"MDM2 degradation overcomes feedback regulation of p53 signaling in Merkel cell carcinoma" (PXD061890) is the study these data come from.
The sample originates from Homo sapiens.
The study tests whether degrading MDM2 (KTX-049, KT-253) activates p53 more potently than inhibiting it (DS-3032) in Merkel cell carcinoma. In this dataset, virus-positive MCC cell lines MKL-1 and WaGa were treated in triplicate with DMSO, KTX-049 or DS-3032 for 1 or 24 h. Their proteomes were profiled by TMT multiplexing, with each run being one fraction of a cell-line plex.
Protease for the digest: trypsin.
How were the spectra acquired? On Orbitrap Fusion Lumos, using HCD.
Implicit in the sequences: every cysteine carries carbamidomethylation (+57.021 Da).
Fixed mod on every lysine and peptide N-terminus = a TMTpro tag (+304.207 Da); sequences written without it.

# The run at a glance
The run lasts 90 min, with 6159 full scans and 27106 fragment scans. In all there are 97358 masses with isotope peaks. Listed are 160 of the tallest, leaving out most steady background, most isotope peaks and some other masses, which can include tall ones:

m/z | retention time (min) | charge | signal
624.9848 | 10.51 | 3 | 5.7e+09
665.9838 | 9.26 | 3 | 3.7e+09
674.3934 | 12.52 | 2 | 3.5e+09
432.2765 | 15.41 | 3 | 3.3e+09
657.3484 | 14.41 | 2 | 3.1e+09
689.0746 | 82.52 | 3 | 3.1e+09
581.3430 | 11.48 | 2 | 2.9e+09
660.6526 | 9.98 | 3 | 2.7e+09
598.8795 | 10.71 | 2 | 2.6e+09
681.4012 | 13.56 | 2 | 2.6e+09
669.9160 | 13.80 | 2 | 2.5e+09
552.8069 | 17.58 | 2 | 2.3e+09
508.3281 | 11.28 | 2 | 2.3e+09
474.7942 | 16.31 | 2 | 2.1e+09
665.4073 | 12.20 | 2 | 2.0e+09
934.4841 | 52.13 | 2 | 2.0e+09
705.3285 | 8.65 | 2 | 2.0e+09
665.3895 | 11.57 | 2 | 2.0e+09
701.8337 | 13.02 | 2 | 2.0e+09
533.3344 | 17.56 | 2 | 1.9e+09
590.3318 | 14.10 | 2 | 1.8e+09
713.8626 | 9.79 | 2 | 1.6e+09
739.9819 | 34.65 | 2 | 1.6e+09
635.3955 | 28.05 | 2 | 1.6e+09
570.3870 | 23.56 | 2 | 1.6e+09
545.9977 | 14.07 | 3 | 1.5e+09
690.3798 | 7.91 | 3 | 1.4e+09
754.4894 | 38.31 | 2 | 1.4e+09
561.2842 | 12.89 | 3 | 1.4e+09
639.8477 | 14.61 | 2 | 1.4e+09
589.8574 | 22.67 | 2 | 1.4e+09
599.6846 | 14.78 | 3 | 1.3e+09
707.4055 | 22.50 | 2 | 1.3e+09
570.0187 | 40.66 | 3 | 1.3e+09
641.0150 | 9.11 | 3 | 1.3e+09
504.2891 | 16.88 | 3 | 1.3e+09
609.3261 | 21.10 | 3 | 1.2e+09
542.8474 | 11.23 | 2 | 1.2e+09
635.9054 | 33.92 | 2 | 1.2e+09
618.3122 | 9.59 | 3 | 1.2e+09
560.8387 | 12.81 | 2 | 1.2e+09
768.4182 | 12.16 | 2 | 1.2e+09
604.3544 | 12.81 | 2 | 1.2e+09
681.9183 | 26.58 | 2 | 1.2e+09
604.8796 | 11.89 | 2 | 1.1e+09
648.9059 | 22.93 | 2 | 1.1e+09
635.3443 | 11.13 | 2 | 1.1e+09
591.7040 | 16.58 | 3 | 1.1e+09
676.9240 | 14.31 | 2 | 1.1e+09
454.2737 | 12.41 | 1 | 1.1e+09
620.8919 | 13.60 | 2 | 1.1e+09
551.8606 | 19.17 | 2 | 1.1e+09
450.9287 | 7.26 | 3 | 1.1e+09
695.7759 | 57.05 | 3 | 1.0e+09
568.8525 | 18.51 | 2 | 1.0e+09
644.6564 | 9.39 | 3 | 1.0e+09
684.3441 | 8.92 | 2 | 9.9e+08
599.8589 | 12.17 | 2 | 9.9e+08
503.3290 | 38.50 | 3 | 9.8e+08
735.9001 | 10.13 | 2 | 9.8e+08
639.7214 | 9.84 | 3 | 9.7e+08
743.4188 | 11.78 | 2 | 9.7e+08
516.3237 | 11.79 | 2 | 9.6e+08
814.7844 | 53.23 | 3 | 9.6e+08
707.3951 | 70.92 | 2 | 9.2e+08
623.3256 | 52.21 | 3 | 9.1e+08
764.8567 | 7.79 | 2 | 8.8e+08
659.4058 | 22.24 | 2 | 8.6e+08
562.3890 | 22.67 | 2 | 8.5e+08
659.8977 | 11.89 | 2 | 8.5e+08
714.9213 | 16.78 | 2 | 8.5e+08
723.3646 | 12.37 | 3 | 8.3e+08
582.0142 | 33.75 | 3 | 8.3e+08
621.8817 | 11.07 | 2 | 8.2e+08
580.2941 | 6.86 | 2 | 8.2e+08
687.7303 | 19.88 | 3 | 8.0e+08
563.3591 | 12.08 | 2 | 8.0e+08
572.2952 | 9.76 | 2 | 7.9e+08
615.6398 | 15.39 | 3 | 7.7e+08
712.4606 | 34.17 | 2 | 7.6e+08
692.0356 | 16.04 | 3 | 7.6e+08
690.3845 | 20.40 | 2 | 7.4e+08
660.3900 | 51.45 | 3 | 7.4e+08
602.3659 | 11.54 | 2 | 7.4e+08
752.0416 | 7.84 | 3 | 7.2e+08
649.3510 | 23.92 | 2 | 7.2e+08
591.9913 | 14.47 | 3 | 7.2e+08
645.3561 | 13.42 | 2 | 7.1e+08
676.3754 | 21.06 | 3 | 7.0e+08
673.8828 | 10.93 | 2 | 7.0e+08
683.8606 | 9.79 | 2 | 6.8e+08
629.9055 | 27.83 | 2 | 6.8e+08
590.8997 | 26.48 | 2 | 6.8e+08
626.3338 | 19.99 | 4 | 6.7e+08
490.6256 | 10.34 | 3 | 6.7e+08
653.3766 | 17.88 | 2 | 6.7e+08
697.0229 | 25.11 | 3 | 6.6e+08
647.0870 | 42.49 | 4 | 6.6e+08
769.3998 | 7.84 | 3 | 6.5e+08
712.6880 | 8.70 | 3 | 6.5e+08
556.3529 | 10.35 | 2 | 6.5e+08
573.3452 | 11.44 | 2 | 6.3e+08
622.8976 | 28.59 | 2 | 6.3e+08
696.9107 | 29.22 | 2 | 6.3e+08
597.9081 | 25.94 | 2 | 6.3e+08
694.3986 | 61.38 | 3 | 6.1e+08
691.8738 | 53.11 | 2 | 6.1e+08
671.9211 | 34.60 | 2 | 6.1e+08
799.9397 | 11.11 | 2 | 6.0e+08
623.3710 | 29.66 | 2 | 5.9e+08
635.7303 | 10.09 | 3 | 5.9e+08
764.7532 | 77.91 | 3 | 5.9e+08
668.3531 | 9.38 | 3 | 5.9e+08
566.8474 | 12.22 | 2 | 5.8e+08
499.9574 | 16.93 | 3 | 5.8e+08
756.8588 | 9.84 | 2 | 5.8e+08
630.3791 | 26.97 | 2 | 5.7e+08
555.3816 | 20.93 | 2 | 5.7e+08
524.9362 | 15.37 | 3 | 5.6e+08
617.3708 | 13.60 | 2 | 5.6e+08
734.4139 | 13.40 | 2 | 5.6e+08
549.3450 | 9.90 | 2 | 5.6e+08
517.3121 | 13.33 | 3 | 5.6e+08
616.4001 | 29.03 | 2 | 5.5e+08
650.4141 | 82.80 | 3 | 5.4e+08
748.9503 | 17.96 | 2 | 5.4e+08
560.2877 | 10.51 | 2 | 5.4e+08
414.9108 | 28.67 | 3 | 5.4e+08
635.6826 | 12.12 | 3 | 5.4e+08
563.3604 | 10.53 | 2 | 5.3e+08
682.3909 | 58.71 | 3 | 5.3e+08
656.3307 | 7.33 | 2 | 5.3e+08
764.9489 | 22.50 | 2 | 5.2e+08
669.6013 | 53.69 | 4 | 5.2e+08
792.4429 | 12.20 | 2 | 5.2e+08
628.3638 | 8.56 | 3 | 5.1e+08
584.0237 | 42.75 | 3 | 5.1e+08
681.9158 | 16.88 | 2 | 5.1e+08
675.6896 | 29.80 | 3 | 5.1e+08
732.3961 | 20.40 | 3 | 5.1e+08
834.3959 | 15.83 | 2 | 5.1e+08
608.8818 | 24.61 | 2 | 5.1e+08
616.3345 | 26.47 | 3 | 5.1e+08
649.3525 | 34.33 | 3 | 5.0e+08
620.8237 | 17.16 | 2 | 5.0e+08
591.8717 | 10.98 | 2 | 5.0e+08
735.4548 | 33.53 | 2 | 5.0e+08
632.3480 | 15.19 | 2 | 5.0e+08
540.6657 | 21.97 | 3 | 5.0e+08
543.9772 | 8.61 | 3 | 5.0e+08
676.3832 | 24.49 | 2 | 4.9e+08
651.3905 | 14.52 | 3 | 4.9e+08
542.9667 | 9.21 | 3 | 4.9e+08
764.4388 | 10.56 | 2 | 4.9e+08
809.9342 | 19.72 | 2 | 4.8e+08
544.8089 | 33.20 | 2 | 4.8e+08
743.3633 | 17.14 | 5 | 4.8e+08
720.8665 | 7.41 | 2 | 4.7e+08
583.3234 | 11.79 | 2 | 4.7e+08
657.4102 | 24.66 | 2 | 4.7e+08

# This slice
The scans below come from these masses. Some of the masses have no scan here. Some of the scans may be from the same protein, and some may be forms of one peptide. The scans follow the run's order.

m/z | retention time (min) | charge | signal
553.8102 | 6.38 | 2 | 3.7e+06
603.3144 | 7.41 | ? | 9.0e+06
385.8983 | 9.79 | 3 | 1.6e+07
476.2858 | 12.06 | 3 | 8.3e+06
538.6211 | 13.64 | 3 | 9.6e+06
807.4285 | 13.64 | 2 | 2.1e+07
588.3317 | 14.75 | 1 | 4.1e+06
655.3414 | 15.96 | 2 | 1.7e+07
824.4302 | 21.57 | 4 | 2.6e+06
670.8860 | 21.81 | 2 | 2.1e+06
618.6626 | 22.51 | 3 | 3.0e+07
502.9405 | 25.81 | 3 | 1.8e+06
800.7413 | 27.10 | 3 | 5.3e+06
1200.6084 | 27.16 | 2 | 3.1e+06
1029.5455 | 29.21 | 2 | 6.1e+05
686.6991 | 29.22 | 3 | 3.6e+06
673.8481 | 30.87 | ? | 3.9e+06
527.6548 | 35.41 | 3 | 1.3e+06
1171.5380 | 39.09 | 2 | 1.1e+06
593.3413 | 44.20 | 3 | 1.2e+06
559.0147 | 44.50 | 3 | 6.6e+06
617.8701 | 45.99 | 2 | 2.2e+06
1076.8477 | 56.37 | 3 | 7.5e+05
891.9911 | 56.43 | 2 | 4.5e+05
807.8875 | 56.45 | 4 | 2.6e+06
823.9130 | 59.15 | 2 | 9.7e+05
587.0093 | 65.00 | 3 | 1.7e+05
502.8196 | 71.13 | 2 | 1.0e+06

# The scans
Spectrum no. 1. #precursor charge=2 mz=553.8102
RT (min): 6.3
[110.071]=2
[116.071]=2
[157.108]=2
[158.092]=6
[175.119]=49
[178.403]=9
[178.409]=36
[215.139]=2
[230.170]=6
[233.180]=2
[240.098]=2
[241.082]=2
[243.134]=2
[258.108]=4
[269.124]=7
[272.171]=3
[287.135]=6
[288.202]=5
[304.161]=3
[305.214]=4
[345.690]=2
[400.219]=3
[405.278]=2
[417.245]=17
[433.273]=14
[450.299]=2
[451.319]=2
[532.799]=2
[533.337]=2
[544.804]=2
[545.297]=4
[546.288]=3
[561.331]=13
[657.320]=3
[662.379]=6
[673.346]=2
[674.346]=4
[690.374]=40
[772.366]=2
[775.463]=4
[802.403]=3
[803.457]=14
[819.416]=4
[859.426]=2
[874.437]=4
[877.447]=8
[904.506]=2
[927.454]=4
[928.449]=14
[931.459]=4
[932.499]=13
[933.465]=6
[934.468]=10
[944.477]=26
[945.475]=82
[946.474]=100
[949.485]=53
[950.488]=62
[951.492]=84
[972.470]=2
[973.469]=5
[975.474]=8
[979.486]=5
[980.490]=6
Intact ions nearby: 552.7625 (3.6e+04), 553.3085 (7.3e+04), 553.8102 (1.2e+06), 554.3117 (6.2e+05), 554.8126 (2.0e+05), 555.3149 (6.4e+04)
Peak identities: [(175.119, "y1"), (288.202, "y2"), (417.245, "y3"), (674.346, "y6"), (433.273, "b1"), (690.374, "b4"), (819.416, "b5"), (932.499, "b6"), (157.108, "y1-H2O"), (158.092, "y1-NH3"), (400.219, "y3-NH3"), (657.320, "y6-NH3"), (673.346, "b4-NH3"), (405.278, "a1"), (662.379, "a4"), (904.506, "a6"), (544.804, "precursor-H2O(2+)"), (240.098, "internal EAG-H2O"), (258.108, "internal EAG"), (305.214, "cleaved tag")]
Possible sequences:
1) QEAGELR (65%)
Protein: Rootletin (CROCC, Q5TZA2), if the peptide is right

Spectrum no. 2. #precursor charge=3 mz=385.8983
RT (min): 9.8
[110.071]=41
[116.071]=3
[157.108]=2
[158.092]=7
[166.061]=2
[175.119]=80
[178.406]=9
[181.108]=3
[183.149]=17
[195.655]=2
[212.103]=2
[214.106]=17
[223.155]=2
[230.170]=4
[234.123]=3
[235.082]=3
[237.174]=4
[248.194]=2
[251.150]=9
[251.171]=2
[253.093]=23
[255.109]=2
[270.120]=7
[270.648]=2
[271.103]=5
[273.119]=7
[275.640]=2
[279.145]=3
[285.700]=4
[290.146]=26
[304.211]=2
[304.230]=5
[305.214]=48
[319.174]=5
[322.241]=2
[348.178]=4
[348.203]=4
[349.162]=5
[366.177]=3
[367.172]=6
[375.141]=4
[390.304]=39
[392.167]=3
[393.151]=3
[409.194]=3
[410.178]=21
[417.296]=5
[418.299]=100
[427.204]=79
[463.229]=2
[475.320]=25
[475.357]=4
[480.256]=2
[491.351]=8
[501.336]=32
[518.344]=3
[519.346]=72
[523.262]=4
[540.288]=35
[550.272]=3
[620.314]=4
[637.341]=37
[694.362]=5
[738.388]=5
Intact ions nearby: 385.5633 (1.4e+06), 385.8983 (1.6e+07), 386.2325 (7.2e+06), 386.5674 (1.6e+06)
Peak identities: [(175.119, "y1"), (290.146, "y2"), (427.204, "y3"), (214.106, "y3(2+)"), (540.288, "y4"), (270.648, "y4(2+)"), (637.341, "y5"), (319.174, "y5(2+)"), (738.388, "y6"), (418.299, "b1"), (519.346, "b2"), (157.108, "y1-H2O"), (158.092, "y1-NH3"), (273.119, "y2-NH3"), (409.194, "y3-H2O"), (410.178, "y3-NH3"), (523.262, "y4-NH3"), (620.314, "y5-NH3"), (501.336, "b2-H2O"), (390.304, "a1"), (491.351, "a2"), (223.155, "internal IH-CO"), (251.150, "internal IH"), (253.093, "internal HD"), (348.203, "internal PIH"), (366.177, "internal IHD"), (463.229, "internal PIHD"), (110.071, "imm H"), (305.214, "cleaved tag")]
Possible sequences:
1) LTPIHDR (99%)
Protein: Proteasome subunit beta type-6 (PSMB6, P28072)

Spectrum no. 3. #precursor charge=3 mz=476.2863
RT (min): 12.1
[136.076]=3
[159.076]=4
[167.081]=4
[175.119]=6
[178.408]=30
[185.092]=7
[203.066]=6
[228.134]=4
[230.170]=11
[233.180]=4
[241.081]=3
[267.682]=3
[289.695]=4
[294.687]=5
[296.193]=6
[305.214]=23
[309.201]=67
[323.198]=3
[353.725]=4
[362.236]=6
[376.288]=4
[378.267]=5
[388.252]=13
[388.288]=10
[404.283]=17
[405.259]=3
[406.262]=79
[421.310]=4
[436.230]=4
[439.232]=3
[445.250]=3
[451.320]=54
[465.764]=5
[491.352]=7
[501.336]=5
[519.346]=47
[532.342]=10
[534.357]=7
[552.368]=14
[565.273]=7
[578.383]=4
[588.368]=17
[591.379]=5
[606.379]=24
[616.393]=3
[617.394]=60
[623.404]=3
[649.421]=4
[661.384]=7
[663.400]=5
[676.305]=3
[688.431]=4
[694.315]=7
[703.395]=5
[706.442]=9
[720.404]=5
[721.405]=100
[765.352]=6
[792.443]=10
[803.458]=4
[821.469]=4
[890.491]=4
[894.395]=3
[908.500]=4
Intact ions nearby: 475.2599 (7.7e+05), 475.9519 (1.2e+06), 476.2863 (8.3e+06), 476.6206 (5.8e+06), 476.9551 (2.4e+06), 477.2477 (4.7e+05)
Peak identities: [(451.320, "y1"), (552.368, "y2"), (706.442, "y4"), (353.725, "y4(2+)"), (821.469, "y5"), (908.500, "y6"), (406.262, "b1"), (519.346, "b2"), (606.379, "b3"), (721.405, "b4"), (792.443, "b5"), (534.357, "y2-H2O"), (267.682, "y2-H2O(2+)"), (617.394, "y3-H2O"), (309.201, "y3-H2O(2+)"), (688.431, "y4-H2O"), (803.458, "y5-H2O"), (890.491, "y6-H2O"), (501.336, "b2-H2O"), (588.368, "b3-H2O"), (703.395, "b4-H2O"), (378.267, "a1"), (491.352, "a2"), (578.383, "a3"), (167.081, "internal T(-h2o)T-H2O"), (185.092, "internal T(-h2o)T"), (203.066, "internal SD"), (305.214, "cleaved tag")]
Possible sequences:
1) TLSDAT(-h2o)TK (85%)
2) TLSDATT(-h2o)K (5%)
These differ only in where the modification sits.
Protein: CYFIP-related Rac1 interactor B (CYRIB, Q9NUQ9)

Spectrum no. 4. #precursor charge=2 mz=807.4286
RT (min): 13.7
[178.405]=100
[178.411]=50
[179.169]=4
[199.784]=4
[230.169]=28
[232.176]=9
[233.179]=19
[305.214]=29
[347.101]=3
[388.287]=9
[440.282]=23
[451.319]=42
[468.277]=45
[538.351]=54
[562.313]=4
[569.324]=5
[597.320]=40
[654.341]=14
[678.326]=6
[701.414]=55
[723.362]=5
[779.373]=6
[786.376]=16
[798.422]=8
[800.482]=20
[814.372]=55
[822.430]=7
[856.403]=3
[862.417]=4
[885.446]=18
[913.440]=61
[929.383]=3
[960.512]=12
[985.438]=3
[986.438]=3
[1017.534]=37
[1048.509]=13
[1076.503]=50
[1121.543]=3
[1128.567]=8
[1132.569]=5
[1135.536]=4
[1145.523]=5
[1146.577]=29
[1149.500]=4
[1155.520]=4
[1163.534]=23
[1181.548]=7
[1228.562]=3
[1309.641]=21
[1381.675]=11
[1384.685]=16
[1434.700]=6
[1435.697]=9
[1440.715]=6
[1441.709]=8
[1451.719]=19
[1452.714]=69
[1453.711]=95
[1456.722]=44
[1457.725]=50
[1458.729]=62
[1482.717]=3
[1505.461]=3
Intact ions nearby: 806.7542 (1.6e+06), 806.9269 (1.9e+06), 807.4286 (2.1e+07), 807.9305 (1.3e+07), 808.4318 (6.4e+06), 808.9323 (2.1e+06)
Peak identities: [(451.319, "y1"), (538.351, "y2"), (701.414, "y3"), (800.482, "y4"), (960.512, "y5"), (1017.534, "y6"), (1146.577, "y7"), (468.277, "b1"), (597.320, "b2"), (654.341, "b3"), (814.372, "b4"), (913.440, "b5"), (1076.503, "b6"), (1163.534, "b7"), (1128.567, "y7-H2O"), (1145.523, "b7-H2O"), (440.282, "a1"), (569.324, "a2"), (786.376, "a4"), (885.446, "a5"), (1048.509, "a6"), (1135.536, "a7"), (798.422, "precursor-H2O(2+)"), (347.101, "internal EGC"), (305.214, "cleaved tag")]
Possible sequences:
1) YEGCVYSK (99%)
Protein: Zinc finger protein castor homolog 1 (CASZ1, Q86V15)

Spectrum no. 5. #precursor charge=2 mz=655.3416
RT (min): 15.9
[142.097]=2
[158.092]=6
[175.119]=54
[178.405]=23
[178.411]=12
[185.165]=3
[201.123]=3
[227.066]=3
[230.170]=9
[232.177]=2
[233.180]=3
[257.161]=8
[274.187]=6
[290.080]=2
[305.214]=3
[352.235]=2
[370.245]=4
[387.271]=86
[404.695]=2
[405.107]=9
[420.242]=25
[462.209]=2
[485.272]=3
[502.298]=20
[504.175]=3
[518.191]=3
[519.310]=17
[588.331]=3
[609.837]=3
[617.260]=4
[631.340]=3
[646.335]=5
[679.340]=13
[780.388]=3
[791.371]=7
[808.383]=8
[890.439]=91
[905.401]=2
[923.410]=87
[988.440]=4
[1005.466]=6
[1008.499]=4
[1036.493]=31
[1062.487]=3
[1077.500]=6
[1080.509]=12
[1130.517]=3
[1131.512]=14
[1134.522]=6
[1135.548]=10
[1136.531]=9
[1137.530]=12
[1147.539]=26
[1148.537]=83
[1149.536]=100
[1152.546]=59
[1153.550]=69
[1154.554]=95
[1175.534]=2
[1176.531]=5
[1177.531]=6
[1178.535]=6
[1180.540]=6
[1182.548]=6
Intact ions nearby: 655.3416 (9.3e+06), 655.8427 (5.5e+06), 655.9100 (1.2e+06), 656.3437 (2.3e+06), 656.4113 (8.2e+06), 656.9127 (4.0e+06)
Peak identities: [(175.119, "y1"), (274.187, "y2"), (387.271, "y3"), (502.298, "y4"), (631.340, "y5"), (791.371, "y6"), (890.439, "y7"), (420.242, "b1"), (519.310, "b2"), (679.340, "b3"), (808.383, "b4"), (923.410, "b5"), (1036.493, "b6"), (158.092, "y1-NH3"), (257.161, "y2-NH3"), (370.245, "y3-NH3"), (485.272, "y4-NH3"), (905.401, "b5-H2O"), (780.388, "a4"), (1008.499, "a6"), (646.335, "precursor-H2O(2+)"), (290.080, "internal CE"), (405.107, "internal CED"), (504.175, "internal VCED"), (518.191, "internal CEDL"), (305.214, "cleaved tag")]
Possible sequences:
1) DVCEDLVR (99%)
Protein: DNA-directed RNA polymerase III subunit RPC2 (POLR3B, Q9NW08)

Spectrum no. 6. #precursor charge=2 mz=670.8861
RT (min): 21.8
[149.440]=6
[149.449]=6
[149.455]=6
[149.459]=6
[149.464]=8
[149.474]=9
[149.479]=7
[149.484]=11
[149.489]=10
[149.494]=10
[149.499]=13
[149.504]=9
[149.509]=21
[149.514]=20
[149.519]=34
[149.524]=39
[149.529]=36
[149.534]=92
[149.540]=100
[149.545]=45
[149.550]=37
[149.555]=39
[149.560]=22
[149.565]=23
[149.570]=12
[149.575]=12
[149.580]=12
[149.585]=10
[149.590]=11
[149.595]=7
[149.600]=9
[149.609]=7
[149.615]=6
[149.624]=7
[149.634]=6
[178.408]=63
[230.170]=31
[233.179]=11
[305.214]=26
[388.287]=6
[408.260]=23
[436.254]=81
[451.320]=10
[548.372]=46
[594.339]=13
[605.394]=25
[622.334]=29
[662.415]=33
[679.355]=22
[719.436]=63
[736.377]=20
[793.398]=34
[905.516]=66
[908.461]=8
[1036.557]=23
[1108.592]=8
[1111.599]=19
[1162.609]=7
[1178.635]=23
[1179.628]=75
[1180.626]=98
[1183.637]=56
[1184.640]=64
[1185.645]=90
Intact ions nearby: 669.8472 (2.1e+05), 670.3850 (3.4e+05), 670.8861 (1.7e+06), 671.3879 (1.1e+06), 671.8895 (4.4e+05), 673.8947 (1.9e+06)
Peak identities: [(451.320, "y1"), (548.372, "y2"), (605.394, "y3"), (662.415, "y4"), (719.436, "y5"), (905.516, "y6"), (436.254, "b1"), (622.334, "b2"), (679.355, "b3"), (736.377, "b4"), (793.398, "b5"), (408.260, "a1"), (594.339, "a2"), (305.214, "cleaved tag")]
Possible sequences:
1) MWGGGPK (99%)
Protein: DNA-directed RNA polymerase III subunit RPC2 (POLR3B, Q9NW08)

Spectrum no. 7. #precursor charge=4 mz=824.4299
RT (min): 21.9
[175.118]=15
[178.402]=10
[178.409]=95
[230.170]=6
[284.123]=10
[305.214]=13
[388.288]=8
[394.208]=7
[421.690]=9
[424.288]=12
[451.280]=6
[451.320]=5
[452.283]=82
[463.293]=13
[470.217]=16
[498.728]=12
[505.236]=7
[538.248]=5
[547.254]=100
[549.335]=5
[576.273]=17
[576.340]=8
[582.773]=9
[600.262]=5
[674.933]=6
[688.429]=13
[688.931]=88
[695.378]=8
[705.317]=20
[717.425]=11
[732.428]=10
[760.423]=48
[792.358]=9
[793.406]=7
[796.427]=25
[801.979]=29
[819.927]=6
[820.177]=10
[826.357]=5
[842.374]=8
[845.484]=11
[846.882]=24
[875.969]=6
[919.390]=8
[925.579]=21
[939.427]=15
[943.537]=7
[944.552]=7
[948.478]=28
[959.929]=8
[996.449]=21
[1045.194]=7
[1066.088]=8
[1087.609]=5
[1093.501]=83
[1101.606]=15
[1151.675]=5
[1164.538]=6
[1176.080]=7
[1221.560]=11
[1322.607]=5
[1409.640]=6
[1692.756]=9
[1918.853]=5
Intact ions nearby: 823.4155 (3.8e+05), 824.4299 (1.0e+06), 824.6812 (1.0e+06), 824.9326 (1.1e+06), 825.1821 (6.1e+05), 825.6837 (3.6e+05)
Peak identities: [(175.118, "y1"), (505.236, "y4"), (576.273, "y5"), (705.317, "y6"), (842.374, "y7"), (421.690, "y7(2+)"), (939.427, "y8"), (470.217, "y8(2+)"), (996.449, "y9"), (498.728, "y9(2+)"), (1093.501, "y10"), (547.254, "y10(2+)"), (1164.538, "y11"), (582.773, "y11(2+)"), (1221.560, "y12"), (1322.607, "y13"), (1409.640, "y14"), (1692.756, "y17"), (846.882, "y17(2+)"), (1918.853, "y19"), (959.929, "y19(2+)"), (1176.080, "y20(2+)"), (948.478, "y25(3+)"), (452.283, "b1"), (549.335, "b2"), (717.425, "b4"), (845.484, "b5"), (944.552, "b6"), (688.931, "b7(2+)"), (801.979, "b9(2+)"), (943.537, "b12(2+)"), (1066.088, "b15(2+)"), (1101.606, "b16(2+)"), (538.248, "y10-H2O(2+)"), (424.288, "a1"), (819.927, "precursor-H2O(4+)"), (820.177, "precursor-NH3(4+)"), (284.123, "internal EPG"), (394.208, "internal PPAQ"), (925.579, "internal PPAQVK"), (305.214, "cleaved tag")]
Possible sequences:
1) FPPAQVKPEPGESTGAPGPHEASQDR (99%)
Protein: Zinc finger protein castor homolog 1 (CASZ1, Q86V15)

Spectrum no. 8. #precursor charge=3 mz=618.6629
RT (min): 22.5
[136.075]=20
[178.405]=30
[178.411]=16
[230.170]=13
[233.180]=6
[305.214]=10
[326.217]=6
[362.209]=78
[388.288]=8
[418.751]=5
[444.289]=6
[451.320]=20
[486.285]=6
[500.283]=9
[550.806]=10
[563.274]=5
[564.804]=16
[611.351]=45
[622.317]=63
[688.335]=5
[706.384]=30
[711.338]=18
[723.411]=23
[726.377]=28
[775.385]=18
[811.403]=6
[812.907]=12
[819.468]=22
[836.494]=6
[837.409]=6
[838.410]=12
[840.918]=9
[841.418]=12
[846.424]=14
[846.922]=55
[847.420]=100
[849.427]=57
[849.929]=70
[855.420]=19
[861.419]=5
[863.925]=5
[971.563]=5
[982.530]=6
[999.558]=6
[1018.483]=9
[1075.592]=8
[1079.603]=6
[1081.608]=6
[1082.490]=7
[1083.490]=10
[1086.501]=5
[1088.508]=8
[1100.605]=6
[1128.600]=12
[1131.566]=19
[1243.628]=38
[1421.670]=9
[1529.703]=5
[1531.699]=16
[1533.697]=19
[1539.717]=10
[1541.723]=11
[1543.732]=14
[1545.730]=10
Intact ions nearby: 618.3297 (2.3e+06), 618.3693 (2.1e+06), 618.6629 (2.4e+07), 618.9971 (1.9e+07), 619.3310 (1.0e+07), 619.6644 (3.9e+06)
Peak identities: [(451.320, "y1"), (611.351, "y2"), (726.377, "y3"), (855.420, "y4"), (1018.483, "y5"), (1131.566, "y6"), (723.411, "b3"), (362.209, "b3(2+)"), (836.494, "b4"), (418.751, "b4(2+)"), (999.558, "b5"), (500.283, "b5(2+)"), (1128.600, "b6"), (564.804, "b6(2+)"), (1243.628, "b7"), (622.317, "b7(2+)"), (837.409, "y4-H2O"), (688.335, "y8-H2O(2+)"), (706.384, "b3-NH3"), (819.468, "b4-NH3"), (982.530, "b5-NH3"), (971.563, "a5"), (1100.605, "a6"), (136.075, "imm Y"), (305.214, "cleaved tag")]
Possible sequences:
1) RFDLYEDCK (99%)
Protein: Zinc finger protein castor homolog 1 (CASZ1, Q86V15)

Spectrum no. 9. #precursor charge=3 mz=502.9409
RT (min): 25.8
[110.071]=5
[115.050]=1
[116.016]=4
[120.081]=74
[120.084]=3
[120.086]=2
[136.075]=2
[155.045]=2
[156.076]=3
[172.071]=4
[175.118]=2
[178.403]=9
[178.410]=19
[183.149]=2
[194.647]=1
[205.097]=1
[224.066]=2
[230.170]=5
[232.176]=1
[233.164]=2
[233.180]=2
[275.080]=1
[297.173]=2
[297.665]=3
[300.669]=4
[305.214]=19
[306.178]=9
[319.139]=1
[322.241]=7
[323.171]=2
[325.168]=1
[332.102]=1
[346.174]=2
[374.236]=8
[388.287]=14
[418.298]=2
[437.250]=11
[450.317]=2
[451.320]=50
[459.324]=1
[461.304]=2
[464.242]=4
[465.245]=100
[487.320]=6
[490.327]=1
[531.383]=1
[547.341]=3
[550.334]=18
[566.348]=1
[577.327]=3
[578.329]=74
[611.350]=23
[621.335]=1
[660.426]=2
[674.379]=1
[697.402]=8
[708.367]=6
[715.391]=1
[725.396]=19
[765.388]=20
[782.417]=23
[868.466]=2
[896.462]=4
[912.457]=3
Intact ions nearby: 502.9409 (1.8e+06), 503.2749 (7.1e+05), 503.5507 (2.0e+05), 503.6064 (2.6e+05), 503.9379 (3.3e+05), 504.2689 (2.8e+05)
Peak identities: [(451.320, "y1"), (611.350, "y2"), (306.178, "y2(2+)"), (465.245, "b1"), (578.329, "b2"), (725.396, "b3"), (782.417, "b4"), (896.462, "b5"), (297.665, "y2-NH3(2+)"), (708.367, "y3-NH3"), (765.388, "y4-NH3"), (912.457, "y5-NH3"), (437.250, "a1"), (550.334, "a2"), (697.402, "a3"), (868.466, "a5"), (172.071, "internal GN"), (205.097, "internal FG"), (275.080, "internal NC"), (319.139, "internal FGN"), (332.102, "internal GNC"), (120.081, "imm F"), (305.214, "cleaved tag")]
Possible sequences:
1) CLFGNCK (99%)
Protein: Zinc finger protein castor homolog 1 (CASZ1, Q86V15)

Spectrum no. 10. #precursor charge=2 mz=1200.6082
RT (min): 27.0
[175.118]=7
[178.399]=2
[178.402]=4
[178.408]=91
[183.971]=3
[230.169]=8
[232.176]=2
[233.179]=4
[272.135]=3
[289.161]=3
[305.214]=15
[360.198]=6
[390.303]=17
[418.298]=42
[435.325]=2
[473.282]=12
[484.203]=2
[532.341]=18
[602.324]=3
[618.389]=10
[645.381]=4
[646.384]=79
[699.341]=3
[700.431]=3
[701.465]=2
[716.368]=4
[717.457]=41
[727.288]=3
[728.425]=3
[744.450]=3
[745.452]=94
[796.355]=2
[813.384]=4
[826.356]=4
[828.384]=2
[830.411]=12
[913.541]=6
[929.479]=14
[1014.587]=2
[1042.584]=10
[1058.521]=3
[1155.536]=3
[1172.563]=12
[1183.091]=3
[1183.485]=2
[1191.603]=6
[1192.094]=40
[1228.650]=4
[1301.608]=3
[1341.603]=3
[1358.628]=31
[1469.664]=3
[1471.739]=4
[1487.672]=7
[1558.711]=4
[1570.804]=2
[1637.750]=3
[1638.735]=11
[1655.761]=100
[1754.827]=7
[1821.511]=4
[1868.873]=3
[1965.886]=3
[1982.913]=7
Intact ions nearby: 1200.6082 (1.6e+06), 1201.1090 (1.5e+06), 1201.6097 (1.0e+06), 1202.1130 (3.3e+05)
Peak identities: [(175.118, "y1"), (289.161, "y2"), (360.198, "y3"), (473.282, "y4"), (602.324, "y5"), (716.368, "y6"), (830.411, "y7"), (929.479, "y8"), (1058.521, "y9"), (1172.563, "y10"), (1301.608, "y11"), (1358.628, "y12"), (1487.672, "y13"), (1558.711, "y14"), (1655.761, "y15"), (828.384, "y15(2+)"), (1754.827, "y16"), (1868.873, "y17"), (1982.913, "y18"), (418.298, "b1"), (532.341, "b2"), (646.384, "b3"), (745.452, "b4"), (913.541, "b6"), (1042.584, "b7"), (1228.650, "b9"), (1471.739, "b11"), (1570.804, "b12"), (272.135, "y2-NH3"), (699.341, "y6-NH3"), (813.384, "y7-NH3"), (1155.536, "y10-NH3"), (1341.603, "y12-NH3"), (1469.664, "y13-H2O"), (1637.750, "y15-H2O"), (1638.735, "y15-NH3"), (1965.886, "y18-NH3"), (728.425, "b4-NH3"), (390.303, "a1"), (618.389, "a3"), (717.457, "a4"), (1014.587, "a7"), (1191.603, "precursor-H2O(2+)"), (1192.094, "precursor-NH3(2+)"), (484.203, "internal PAEGE"), (305.214, "cleaved tag")]
Possible sequences:
1) INNVPAEGENEVNNELANR (99%)
Protein: CYFIP-related Rac1 interactor B (CYRIB, Q9NUQ9)

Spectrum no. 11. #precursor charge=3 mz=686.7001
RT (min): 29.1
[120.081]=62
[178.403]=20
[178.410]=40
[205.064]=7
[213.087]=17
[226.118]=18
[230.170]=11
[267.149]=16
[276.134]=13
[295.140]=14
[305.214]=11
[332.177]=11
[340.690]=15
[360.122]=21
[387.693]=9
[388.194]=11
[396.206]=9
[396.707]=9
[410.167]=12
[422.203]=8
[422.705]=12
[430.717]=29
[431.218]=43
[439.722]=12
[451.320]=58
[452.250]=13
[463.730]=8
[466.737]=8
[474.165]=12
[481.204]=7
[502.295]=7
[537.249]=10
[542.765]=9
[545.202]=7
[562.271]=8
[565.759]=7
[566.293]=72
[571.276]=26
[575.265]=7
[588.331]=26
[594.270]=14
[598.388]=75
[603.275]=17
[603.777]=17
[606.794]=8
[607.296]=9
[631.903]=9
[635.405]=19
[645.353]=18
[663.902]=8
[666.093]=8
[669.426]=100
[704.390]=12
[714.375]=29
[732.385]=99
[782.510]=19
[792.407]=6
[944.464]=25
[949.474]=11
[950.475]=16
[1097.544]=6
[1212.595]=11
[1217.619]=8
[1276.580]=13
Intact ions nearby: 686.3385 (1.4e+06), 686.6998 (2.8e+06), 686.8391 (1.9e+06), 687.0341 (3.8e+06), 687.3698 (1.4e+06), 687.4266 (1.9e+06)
Peak identities: [(451.320, "y1"), (598.388, "y2"), (669.426, "y3"), (782.510, "y4"), (588.331, "b3"), (645.353, "b4"), (732.385, "b5"), (944.464, "b7"), (1276.580, "b11"), (714.375, "b5-H2O"), (704.390, "a5"), (205.064, "internal M(ox)G"), (213.087, "internal PD"), (360.122, "internal PDM(ox)"), (474.165, "internal PDM(ox)GG"), (545.202, "internal PDM(ox)GGA"), (120.081, "imm F"), (305.214, "cleaved tag")]
Possible sequences:
1) PGEGSPDM(ox)GGAIAFK (99%)
Protein: Zinc finger protein castor homolog 1 (CASZ1, Q86V15)

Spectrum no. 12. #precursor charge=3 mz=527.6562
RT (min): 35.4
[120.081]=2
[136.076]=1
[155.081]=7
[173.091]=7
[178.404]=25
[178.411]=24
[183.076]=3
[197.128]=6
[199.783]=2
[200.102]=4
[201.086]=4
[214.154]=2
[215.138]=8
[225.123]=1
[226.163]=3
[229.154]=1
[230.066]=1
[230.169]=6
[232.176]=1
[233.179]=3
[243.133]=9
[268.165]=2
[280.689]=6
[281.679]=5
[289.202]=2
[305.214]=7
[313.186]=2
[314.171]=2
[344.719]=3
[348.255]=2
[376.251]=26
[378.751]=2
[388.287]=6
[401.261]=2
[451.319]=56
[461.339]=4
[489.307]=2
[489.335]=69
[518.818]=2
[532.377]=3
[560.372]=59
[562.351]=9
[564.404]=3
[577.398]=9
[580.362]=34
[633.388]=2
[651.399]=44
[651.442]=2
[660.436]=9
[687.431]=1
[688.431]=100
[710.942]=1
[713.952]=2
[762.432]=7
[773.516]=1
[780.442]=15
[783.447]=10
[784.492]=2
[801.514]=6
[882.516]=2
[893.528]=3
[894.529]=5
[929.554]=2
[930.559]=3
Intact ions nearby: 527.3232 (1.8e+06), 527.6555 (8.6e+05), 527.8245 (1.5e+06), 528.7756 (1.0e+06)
Peak identities: [(451.319, "y1"), (226.163, "y1(2+)"), (580.362, "y2"), (651.399, "y3"), (780.442, "y4"), (893.528, "y5"), (376.251, "b1"), (489.335, "b2"), (560.372, "b3"), (688.431, "b4"), (801.514, "b5"), (930.559, "b6"), (562.351, "y2-H2O"), (281.679, "y2-H2O(2+)"), (633.388, "y3-H2O"), (762.432, "y4-H2O"), (784.492, "b5-NH3"), (348.255, "a1"), (461.339, "a2"), (532.377, "a3"), (660.436, "a4"), (773.516, "a5"), (173.091, "internal EA-CO"), (183.076, "internal EA-H2O"), (200.102, "internal AQ"), (201.086, "internal EA"), (215.138, "internal LE-CO"), (225.123, "internal LE-H2O"), (243.133, "internal LE"), (313.186, "internal LAQ"), (314.171, "internal LEA"), (305.214, "cleaved tag")]
Possible sequences:
1) ALAQLEAEK (99%)
Protein: Rootletin (CROCC, Q5TZA2)

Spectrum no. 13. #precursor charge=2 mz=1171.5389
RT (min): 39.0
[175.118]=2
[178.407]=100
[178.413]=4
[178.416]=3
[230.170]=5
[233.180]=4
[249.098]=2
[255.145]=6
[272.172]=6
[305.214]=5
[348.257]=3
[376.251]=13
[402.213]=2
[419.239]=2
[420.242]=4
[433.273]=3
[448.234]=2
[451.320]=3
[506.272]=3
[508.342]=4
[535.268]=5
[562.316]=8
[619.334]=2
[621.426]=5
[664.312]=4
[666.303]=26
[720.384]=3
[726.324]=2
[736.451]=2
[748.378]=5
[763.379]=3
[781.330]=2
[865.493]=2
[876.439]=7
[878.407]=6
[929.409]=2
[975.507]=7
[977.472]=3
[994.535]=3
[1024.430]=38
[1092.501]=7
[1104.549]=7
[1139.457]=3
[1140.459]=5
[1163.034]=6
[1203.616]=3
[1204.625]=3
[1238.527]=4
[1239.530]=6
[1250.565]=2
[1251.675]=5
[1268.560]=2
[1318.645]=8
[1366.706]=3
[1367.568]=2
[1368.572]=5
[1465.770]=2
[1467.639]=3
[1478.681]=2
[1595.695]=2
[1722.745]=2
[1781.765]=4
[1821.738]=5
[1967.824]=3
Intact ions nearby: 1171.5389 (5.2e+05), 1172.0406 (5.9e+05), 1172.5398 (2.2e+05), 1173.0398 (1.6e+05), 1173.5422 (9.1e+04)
Peak identities: [(175.118, "y1"), (272.172, "y2"), (419.239, "y3"), (506.272, "y4"), (666.303, "y5"), (781.330, "y6"), (1024.430, "y8"), (1139.457, "y9"), (1238.527, "y10"), (1367.568, "y11"), (376.251, "b1"), (433.273, "b2"), (562.316, "b3"), (619.334, "b4"), (748.378, "b5"), (876.439, "b6"), (975.507, "b7"), (1104.549, "b8"), (1203.616, "b9"), (1318.645, "b10"), (255.145, "y2-NH3"), (402.213, "y3-NH3"), (348.257, "a1"), (720.384, "a5"), (1163.034, "precursor-NH3(2+)"), (305.214, "cleaved tag"), (1204.625, "b9 13C"), (1239.530, "y10 13C")]
Possible sequences:
1) AGEGEQVEVDGWDCSFPR (99%)
Protein: Speckle targeted PIP5K1A-regulated poly(A) polymerase (TUT1, Q9H6E5)

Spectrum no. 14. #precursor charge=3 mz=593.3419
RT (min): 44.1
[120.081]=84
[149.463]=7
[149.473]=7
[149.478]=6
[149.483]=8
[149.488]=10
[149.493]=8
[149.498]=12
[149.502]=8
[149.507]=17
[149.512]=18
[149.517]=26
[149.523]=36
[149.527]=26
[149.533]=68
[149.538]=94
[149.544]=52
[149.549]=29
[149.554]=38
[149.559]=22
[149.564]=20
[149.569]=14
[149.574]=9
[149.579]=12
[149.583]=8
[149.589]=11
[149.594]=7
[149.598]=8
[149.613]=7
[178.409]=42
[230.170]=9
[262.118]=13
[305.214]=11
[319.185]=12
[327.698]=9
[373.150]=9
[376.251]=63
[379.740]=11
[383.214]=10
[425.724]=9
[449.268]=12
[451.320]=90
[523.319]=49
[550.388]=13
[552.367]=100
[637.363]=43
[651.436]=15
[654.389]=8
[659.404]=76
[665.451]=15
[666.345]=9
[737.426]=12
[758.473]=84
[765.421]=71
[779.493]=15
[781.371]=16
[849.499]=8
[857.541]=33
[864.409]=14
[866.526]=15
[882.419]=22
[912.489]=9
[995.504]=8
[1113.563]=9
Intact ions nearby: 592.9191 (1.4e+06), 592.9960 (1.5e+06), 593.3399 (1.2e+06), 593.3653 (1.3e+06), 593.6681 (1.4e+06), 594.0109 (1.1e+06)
Peak identities: [(451.320, "y1"), (552.367, "y2"), (665.451, "y3"), (779.493, "y4"), (866.526, "y5"), (376.251, "b1"), (523.319, "b2"), (637.363, "b3"), (765.421, "b4"), (912.489, "b5"), (1113.563, "b7"), (849.499, "y5-NH3"), (737.426, "a4"), (120.081, "imm F"), (305.214, "cleaved tag")]
Possible sequences:
1) AFNQFSNLTK (99%)
Protein: Zinc finger protein 92 (ZNF92, Q03936) (or a close relative)

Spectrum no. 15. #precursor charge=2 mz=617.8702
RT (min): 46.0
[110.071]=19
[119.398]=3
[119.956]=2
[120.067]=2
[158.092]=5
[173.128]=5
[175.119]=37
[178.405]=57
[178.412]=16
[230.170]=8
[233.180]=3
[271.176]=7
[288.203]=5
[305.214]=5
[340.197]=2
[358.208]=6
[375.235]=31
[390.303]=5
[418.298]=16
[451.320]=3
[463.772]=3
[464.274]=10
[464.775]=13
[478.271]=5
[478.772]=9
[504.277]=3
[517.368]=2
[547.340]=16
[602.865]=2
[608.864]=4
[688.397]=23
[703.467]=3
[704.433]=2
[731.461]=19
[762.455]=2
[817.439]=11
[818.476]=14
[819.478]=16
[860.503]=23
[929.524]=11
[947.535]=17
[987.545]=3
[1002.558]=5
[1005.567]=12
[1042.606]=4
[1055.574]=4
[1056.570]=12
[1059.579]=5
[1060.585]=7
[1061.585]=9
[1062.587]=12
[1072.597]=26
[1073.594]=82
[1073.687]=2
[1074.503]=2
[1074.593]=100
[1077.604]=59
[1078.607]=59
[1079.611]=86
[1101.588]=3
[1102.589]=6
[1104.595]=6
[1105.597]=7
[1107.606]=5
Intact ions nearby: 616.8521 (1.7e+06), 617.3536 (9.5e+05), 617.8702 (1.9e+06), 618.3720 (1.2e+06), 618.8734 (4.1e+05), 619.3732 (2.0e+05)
Peak identities: [(175.119, "y1"), (288.203, "y2"), (375.235, "y3"), (504.277, "y4"), (688.397, "y6"), (817.439, "y7"), (418.298, "b1"), (547.340, "b2"), (731.461, "b4"), (860.503, "b5"), (947.535, "b6"), (158.092, "y1-NH3"), (271.176, "y2-NH3"), (358.208, "y3-NH3"), (929.524, "b6-H2O"), (1042.606, "b7-H2O"), (390.303, "a1"), (703.467, "a4"), (608.864, "precursor-H2O(2+)"), (305.214, "cleaved tag")]
Possible sequences:
1) LEALESLR (99%)
Protein: Rootletin (CROCC, Q5TZA2)

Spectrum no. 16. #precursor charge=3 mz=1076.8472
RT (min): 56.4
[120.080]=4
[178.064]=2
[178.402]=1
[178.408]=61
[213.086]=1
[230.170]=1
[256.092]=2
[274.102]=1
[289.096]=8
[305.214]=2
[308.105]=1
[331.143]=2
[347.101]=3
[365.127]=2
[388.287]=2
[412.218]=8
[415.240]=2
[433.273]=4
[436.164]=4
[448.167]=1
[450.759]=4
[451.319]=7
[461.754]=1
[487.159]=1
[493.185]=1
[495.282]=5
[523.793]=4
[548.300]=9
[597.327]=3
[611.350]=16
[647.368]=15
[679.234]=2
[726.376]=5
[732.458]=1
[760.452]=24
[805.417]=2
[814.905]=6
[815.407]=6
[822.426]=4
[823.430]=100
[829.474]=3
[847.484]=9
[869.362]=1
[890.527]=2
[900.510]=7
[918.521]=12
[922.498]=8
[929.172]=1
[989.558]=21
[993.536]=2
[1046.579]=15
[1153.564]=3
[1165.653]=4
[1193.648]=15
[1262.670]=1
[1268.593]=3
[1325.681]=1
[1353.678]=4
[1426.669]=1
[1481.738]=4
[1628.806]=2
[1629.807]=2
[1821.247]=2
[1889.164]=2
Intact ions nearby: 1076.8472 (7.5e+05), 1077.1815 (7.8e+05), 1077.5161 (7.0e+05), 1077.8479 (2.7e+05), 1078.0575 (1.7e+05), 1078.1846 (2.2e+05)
Peak identities: [(451.319, "y1"), (611.350, "y2"), (726.376, "y3"), (823.430, "y4"), (412.218, "y4(2+)"), (922.498, "y5"), (461.754, "y5(2+)"), (993.536, "y6"), (1153.564, "y7"), (1268.593, "y8"), (1426.669, "y10"), (433.273, "b1"), (548.300, "b2"), (647.368, "b3"), (760.452, "b4"), (847.484, "b5"), (918.521, "b6"), (989.558, "b7"), (1046.579, "b8"), (1193.648, "b9"), (1353.678, "b10"), (1481.738, "b11"), (1628.806, "b12"), (805.417, "y4-H2O"), (829.474, "b5-H2O"), (900.510, "b6-H2O"), (732.458, "a4"), (890.527, "a6"), (1165.653, "a9"), (1325.681, "a10"), (213.086, "internal PD"), (256.092, "internal SAD-H2O"), (274.102, "internal SAD"), (289.096, "internal CQ"), (308.105, "internal FC"), (331.143, "internal CAV"), (347.101, "internal ADC"), (365.127, "internal GFC"), (436.164, "internal FCQ"), (493.185, "internal GFCQ"), (120.080, "imm F"), (305.214, "cleaved tag"), (1629.807, "b12 13C")]
Possible sequences:
1) QDVISAAGFCQFSSSADCAVPDCK (99%)
Protein: Zinc finger protein castor homolog 1 (CASZ1, Q86V15)

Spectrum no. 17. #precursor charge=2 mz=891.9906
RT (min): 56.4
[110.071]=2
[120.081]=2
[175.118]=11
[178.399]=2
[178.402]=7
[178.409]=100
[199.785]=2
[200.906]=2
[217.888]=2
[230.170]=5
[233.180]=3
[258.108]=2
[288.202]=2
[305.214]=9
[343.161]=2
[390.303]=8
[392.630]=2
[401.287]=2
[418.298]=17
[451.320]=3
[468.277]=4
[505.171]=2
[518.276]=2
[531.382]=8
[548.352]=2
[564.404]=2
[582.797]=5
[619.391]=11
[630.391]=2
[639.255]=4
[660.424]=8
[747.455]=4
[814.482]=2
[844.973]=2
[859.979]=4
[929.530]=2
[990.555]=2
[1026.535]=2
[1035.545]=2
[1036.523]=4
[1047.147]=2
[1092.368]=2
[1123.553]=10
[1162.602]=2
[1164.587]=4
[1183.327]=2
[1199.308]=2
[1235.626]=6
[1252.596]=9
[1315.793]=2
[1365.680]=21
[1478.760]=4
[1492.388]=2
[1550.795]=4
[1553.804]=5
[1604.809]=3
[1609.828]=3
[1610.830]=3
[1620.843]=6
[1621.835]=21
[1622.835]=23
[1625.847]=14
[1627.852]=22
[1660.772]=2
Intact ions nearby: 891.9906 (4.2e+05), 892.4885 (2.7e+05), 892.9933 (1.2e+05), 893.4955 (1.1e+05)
Peak identities: [(175.118, "y1"), (288.202, "y2"), (401.287, "y3"), (548.352, "y4"), (619.391, "y5"), (1036.523, "y8"), (1123.553, "y9"), (1252.596, "y10"), (1365.680, "y11"), (418.298, "b1"), (531.382, "b2"), (660.424, "b3"), (747.455, "b4"), (1035.545, "b6"), (1164.587, "b7"), (1235.626, "b8"), (1478.760, "b10-NH3"), (390.303, "a1"), (505.171, "internal ESCQ"), (120.081, "imm F"), (305.214, "cleaved tag")]
Possible sequences:
1) IIESCQEAFILR (99%)
Protein: DNA repair endonuclease XPF (ERCC4, Q92889)

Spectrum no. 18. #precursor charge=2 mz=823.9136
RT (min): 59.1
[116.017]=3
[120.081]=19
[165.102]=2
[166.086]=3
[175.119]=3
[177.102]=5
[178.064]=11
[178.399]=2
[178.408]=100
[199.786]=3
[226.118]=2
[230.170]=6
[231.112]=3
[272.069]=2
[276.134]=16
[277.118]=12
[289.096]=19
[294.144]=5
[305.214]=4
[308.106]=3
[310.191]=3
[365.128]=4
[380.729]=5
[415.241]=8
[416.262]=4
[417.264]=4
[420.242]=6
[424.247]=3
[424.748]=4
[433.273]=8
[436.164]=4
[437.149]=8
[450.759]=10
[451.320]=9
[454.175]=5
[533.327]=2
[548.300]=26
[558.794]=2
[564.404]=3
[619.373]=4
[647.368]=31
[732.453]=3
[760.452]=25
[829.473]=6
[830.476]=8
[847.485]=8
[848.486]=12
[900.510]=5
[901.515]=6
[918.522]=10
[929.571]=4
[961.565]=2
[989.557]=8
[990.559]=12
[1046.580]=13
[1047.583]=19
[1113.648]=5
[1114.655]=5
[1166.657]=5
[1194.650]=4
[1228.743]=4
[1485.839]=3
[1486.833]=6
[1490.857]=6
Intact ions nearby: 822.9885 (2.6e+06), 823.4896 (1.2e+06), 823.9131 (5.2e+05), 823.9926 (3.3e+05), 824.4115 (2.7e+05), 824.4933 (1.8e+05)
Relative to scan 16, the neutral mass is about 1581.71 Da lighter. Recurring here: scan 16's b1, b2, b3, b4, b5, b6, b7 and b8.
Peak identities: [(166.086, "y1"), (294.144, "y2"), (454.175, "y3"), (433.273, "b1"), (548.300, "b2"), (647.368, "b3"), (760.452, "b4"), (847.485, "b5"), (918.522, "b6"), (989.557, "b7"), (1046.580, "b8"), (276.134, "y2-H2O"), (277.118, "y2-NH3"), (436.164, "y3-H2O"), (437.149, "y3-NH3"), (829.473, "b5-H2O"), (900.510, "b6-H2O"), (619.373, "a3"), (732.453, "a4"), (961.565, "a7"), (365.128, "internal GFC"), (120.081, "imm F"), (305.214, "cleaved tag")]
Possible sequences:
1) QDVISAAGFCQF (99%)
Protein: Zinc finger protein castor homolog 1 (CASZ1, Q86V15)

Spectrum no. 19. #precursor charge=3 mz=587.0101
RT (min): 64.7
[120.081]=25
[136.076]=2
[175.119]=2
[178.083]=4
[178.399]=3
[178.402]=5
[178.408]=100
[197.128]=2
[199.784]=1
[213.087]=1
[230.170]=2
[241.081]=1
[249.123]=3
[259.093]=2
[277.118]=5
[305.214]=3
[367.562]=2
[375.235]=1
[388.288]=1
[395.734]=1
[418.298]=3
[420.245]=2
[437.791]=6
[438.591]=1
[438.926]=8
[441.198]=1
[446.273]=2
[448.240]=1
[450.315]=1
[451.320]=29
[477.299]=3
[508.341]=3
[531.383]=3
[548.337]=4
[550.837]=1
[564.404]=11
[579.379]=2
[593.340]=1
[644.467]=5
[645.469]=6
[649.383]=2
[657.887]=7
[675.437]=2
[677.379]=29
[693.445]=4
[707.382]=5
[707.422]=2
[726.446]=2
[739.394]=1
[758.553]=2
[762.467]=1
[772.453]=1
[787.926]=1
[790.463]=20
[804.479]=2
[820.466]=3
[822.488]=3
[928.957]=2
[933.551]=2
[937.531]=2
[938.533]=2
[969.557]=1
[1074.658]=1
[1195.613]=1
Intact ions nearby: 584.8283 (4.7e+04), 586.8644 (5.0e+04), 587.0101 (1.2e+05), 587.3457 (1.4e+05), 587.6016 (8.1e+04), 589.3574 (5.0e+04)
Peak identities: [(451.320, "y1"), (564.404, "y2"), (693.445, "y3"), (822.488, "y4"), (969.557, "y5"), (477.299, "b2"), (548.337, "b3"), (677.379, "b4"), (790.463, "b5"), (937.531, "b6"), (1195.613, "b8"), (675.437, "y3-H2O"), (804.479, "y4-H2O"), (772.453, "b5-H2O"), (649.383, "a4"), (762.467, "a5"), (120.081, "imm F"), (305.214, "cleaved tag")]
Possible sequences:
1) ATAELFEELK (99%)
Protein: DNA repair endonuclease XPF (ERCC4, Q92889)

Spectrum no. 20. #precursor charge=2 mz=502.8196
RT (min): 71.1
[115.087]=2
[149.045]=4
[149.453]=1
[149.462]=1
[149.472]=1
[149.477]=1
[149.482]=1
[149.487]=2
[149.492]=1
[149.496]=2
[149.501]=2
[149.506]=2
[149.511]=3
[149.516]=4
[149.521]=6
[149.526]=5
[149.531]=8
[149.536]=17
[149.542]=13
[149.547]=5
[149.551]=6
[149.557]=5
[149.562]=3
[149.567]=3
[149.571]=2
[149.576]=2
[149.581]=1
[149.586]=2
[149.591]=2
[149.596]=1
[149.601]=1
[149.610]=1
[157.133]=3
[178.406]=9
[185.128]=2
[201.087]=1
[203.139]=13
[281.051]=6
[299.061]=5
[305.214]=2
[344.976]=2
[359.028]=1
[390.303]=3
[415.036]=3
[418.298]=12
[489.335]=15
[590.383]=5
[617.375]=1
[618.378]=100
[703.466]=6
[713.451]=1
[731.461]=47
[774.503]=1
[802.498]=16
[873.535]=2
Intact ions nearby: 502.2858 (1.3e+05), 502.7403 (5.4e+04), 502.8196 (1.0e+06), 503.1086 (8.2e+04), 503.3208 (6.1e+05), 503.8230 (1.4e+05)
Peak identities: [(203.139, "y2"), (418.298, "b1"), (489.335, "b2"), (618.378, "b3"), (731.461, "b4"), (802.498, "b5"), (873.535, "b6"), (185.128, "y2-H2O"), (713.451, "b4-H2O"), (390.303, "a1"), (590.383, "a3"), (703.466, "a4"), (774.503, "a5"), (201.087, "internal AE"), (305.214, "cleaved tag")]
Possible sequences:
1) LAELAAL (50%)
2) IAELAAL (50%)
Mass alone cannot separate the I and L versions.
Protein: DNA repair endonuclease XPF (ERCC4, Q92889) (or a close relative)

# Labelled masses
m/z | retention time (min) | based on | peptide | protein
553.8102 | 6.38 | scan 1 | QEAGELR (uncertain) | CROCC, if the peptide is right
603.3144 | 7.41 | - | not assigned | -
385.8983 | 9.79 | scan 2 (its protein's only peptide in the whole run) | LTPIHDR | PSMB6 (rests on one peptide)
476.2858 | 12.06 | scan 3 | TLSDAT(-h2o)TK (site uncertain) | CYRIB
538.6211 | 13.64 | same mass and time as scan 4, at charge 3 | YEGCVYSK | CASZ1
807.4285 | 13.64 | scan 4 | YEGCVYSK | CASZ1
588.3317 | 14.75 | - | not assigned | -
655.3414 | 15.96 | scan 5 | DVCEDLVR | POLR3B
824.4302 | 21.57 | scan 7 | FPPAQVKPEPGESTGAPGPHEASQDR | CASZ1
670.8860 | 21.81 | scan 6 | MWGGGPK | POLR3B
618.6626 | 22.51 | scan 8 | RFDLYEDCK | CASZ1
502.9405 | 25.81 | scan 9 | CLFGNCK | CASZ1
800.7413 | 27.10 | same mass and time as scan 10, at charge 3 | INNVPAEGENEVNNELANR | CYRIB
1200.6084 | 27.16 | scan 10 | INNVPAEGENEVNNELANR | CYRIB
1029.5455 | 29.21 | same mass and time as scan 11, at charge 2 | PGEGSPDM(ox)GGAIAFK | CASZ1
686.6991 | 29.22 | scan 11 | PGEGSPDM(ox)GGAIAFK | CASZ1
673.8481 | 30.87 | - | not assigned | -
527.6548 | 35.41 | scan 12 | ALAQLEAEK | CROCC
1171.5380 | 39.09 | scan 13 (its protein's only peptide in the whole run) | AGEGEQVEVDGWDCSFPR | TUT1 (rests on one peptide)
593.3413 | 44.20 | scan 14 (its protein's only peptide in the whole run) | AFNQFSNLTK | ZNF92 (or a close relative) (rests on one peptide)
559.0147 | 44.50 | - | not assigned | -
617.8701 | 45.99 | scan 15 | LEALESLR | CROCC
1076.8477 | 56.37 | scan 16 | QDVISAAGFCQFSSSADCAVPDCK | CASZ1
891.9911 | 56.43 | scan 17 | IIESCQEAFILR | ERCC4
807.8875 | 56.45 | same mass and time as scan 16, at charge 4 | QDVISAAGFCQFSSSADCAVPDCK | CASZ1
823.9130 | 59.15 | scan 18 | QDVISAAGFCQF | CASZ1
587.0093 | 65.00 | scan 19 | ATAELFEELK | ERCC4
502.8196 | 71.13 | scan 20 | LAELAAL (I or L uncertain) | ERCC4 (or a close relative)

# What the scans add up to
- Scans 3 and 10: 2 peptides of CYFIP-related Rac1 interactor B (CYRIB, Q9NUQ9). These scans cover residues 168-186 and 200-207 of its 324 residues.
- Scans 4, 7, 8, 9, 11, 16 and 18: 7 peptides of Zinc finger protein castor homolog 1 (CASZ1, Q86V15). These scans cover residues 352-366, 656-663, 904-929, 1184-1190, 1436-1444 and 1540-1563 of its 1759 residues.
- Scans 5 and 6: 2 peptides of DNA-directed RNA polymerase III subunit RPC2 (POLR3B, Q9NW08). These scans cover residues 296-302 and 971-978 of its 1133 residues.
- Scans 12 and 15: 2 peptides of Rootletin (CROCC, Q5TZA2). These scans cover residues 427-434 and 1853-1861 of its 2017 residues. Scan 1 may belong here too.
- Scans 17, 19 and 20: 3 peptides of DNA repair endonuclease XPF (ERCC4, Q92889). These scans cover residues 139-150, 808-817 and 873-879 of its 916 residues. 1 of the peptides could also come from a close relative.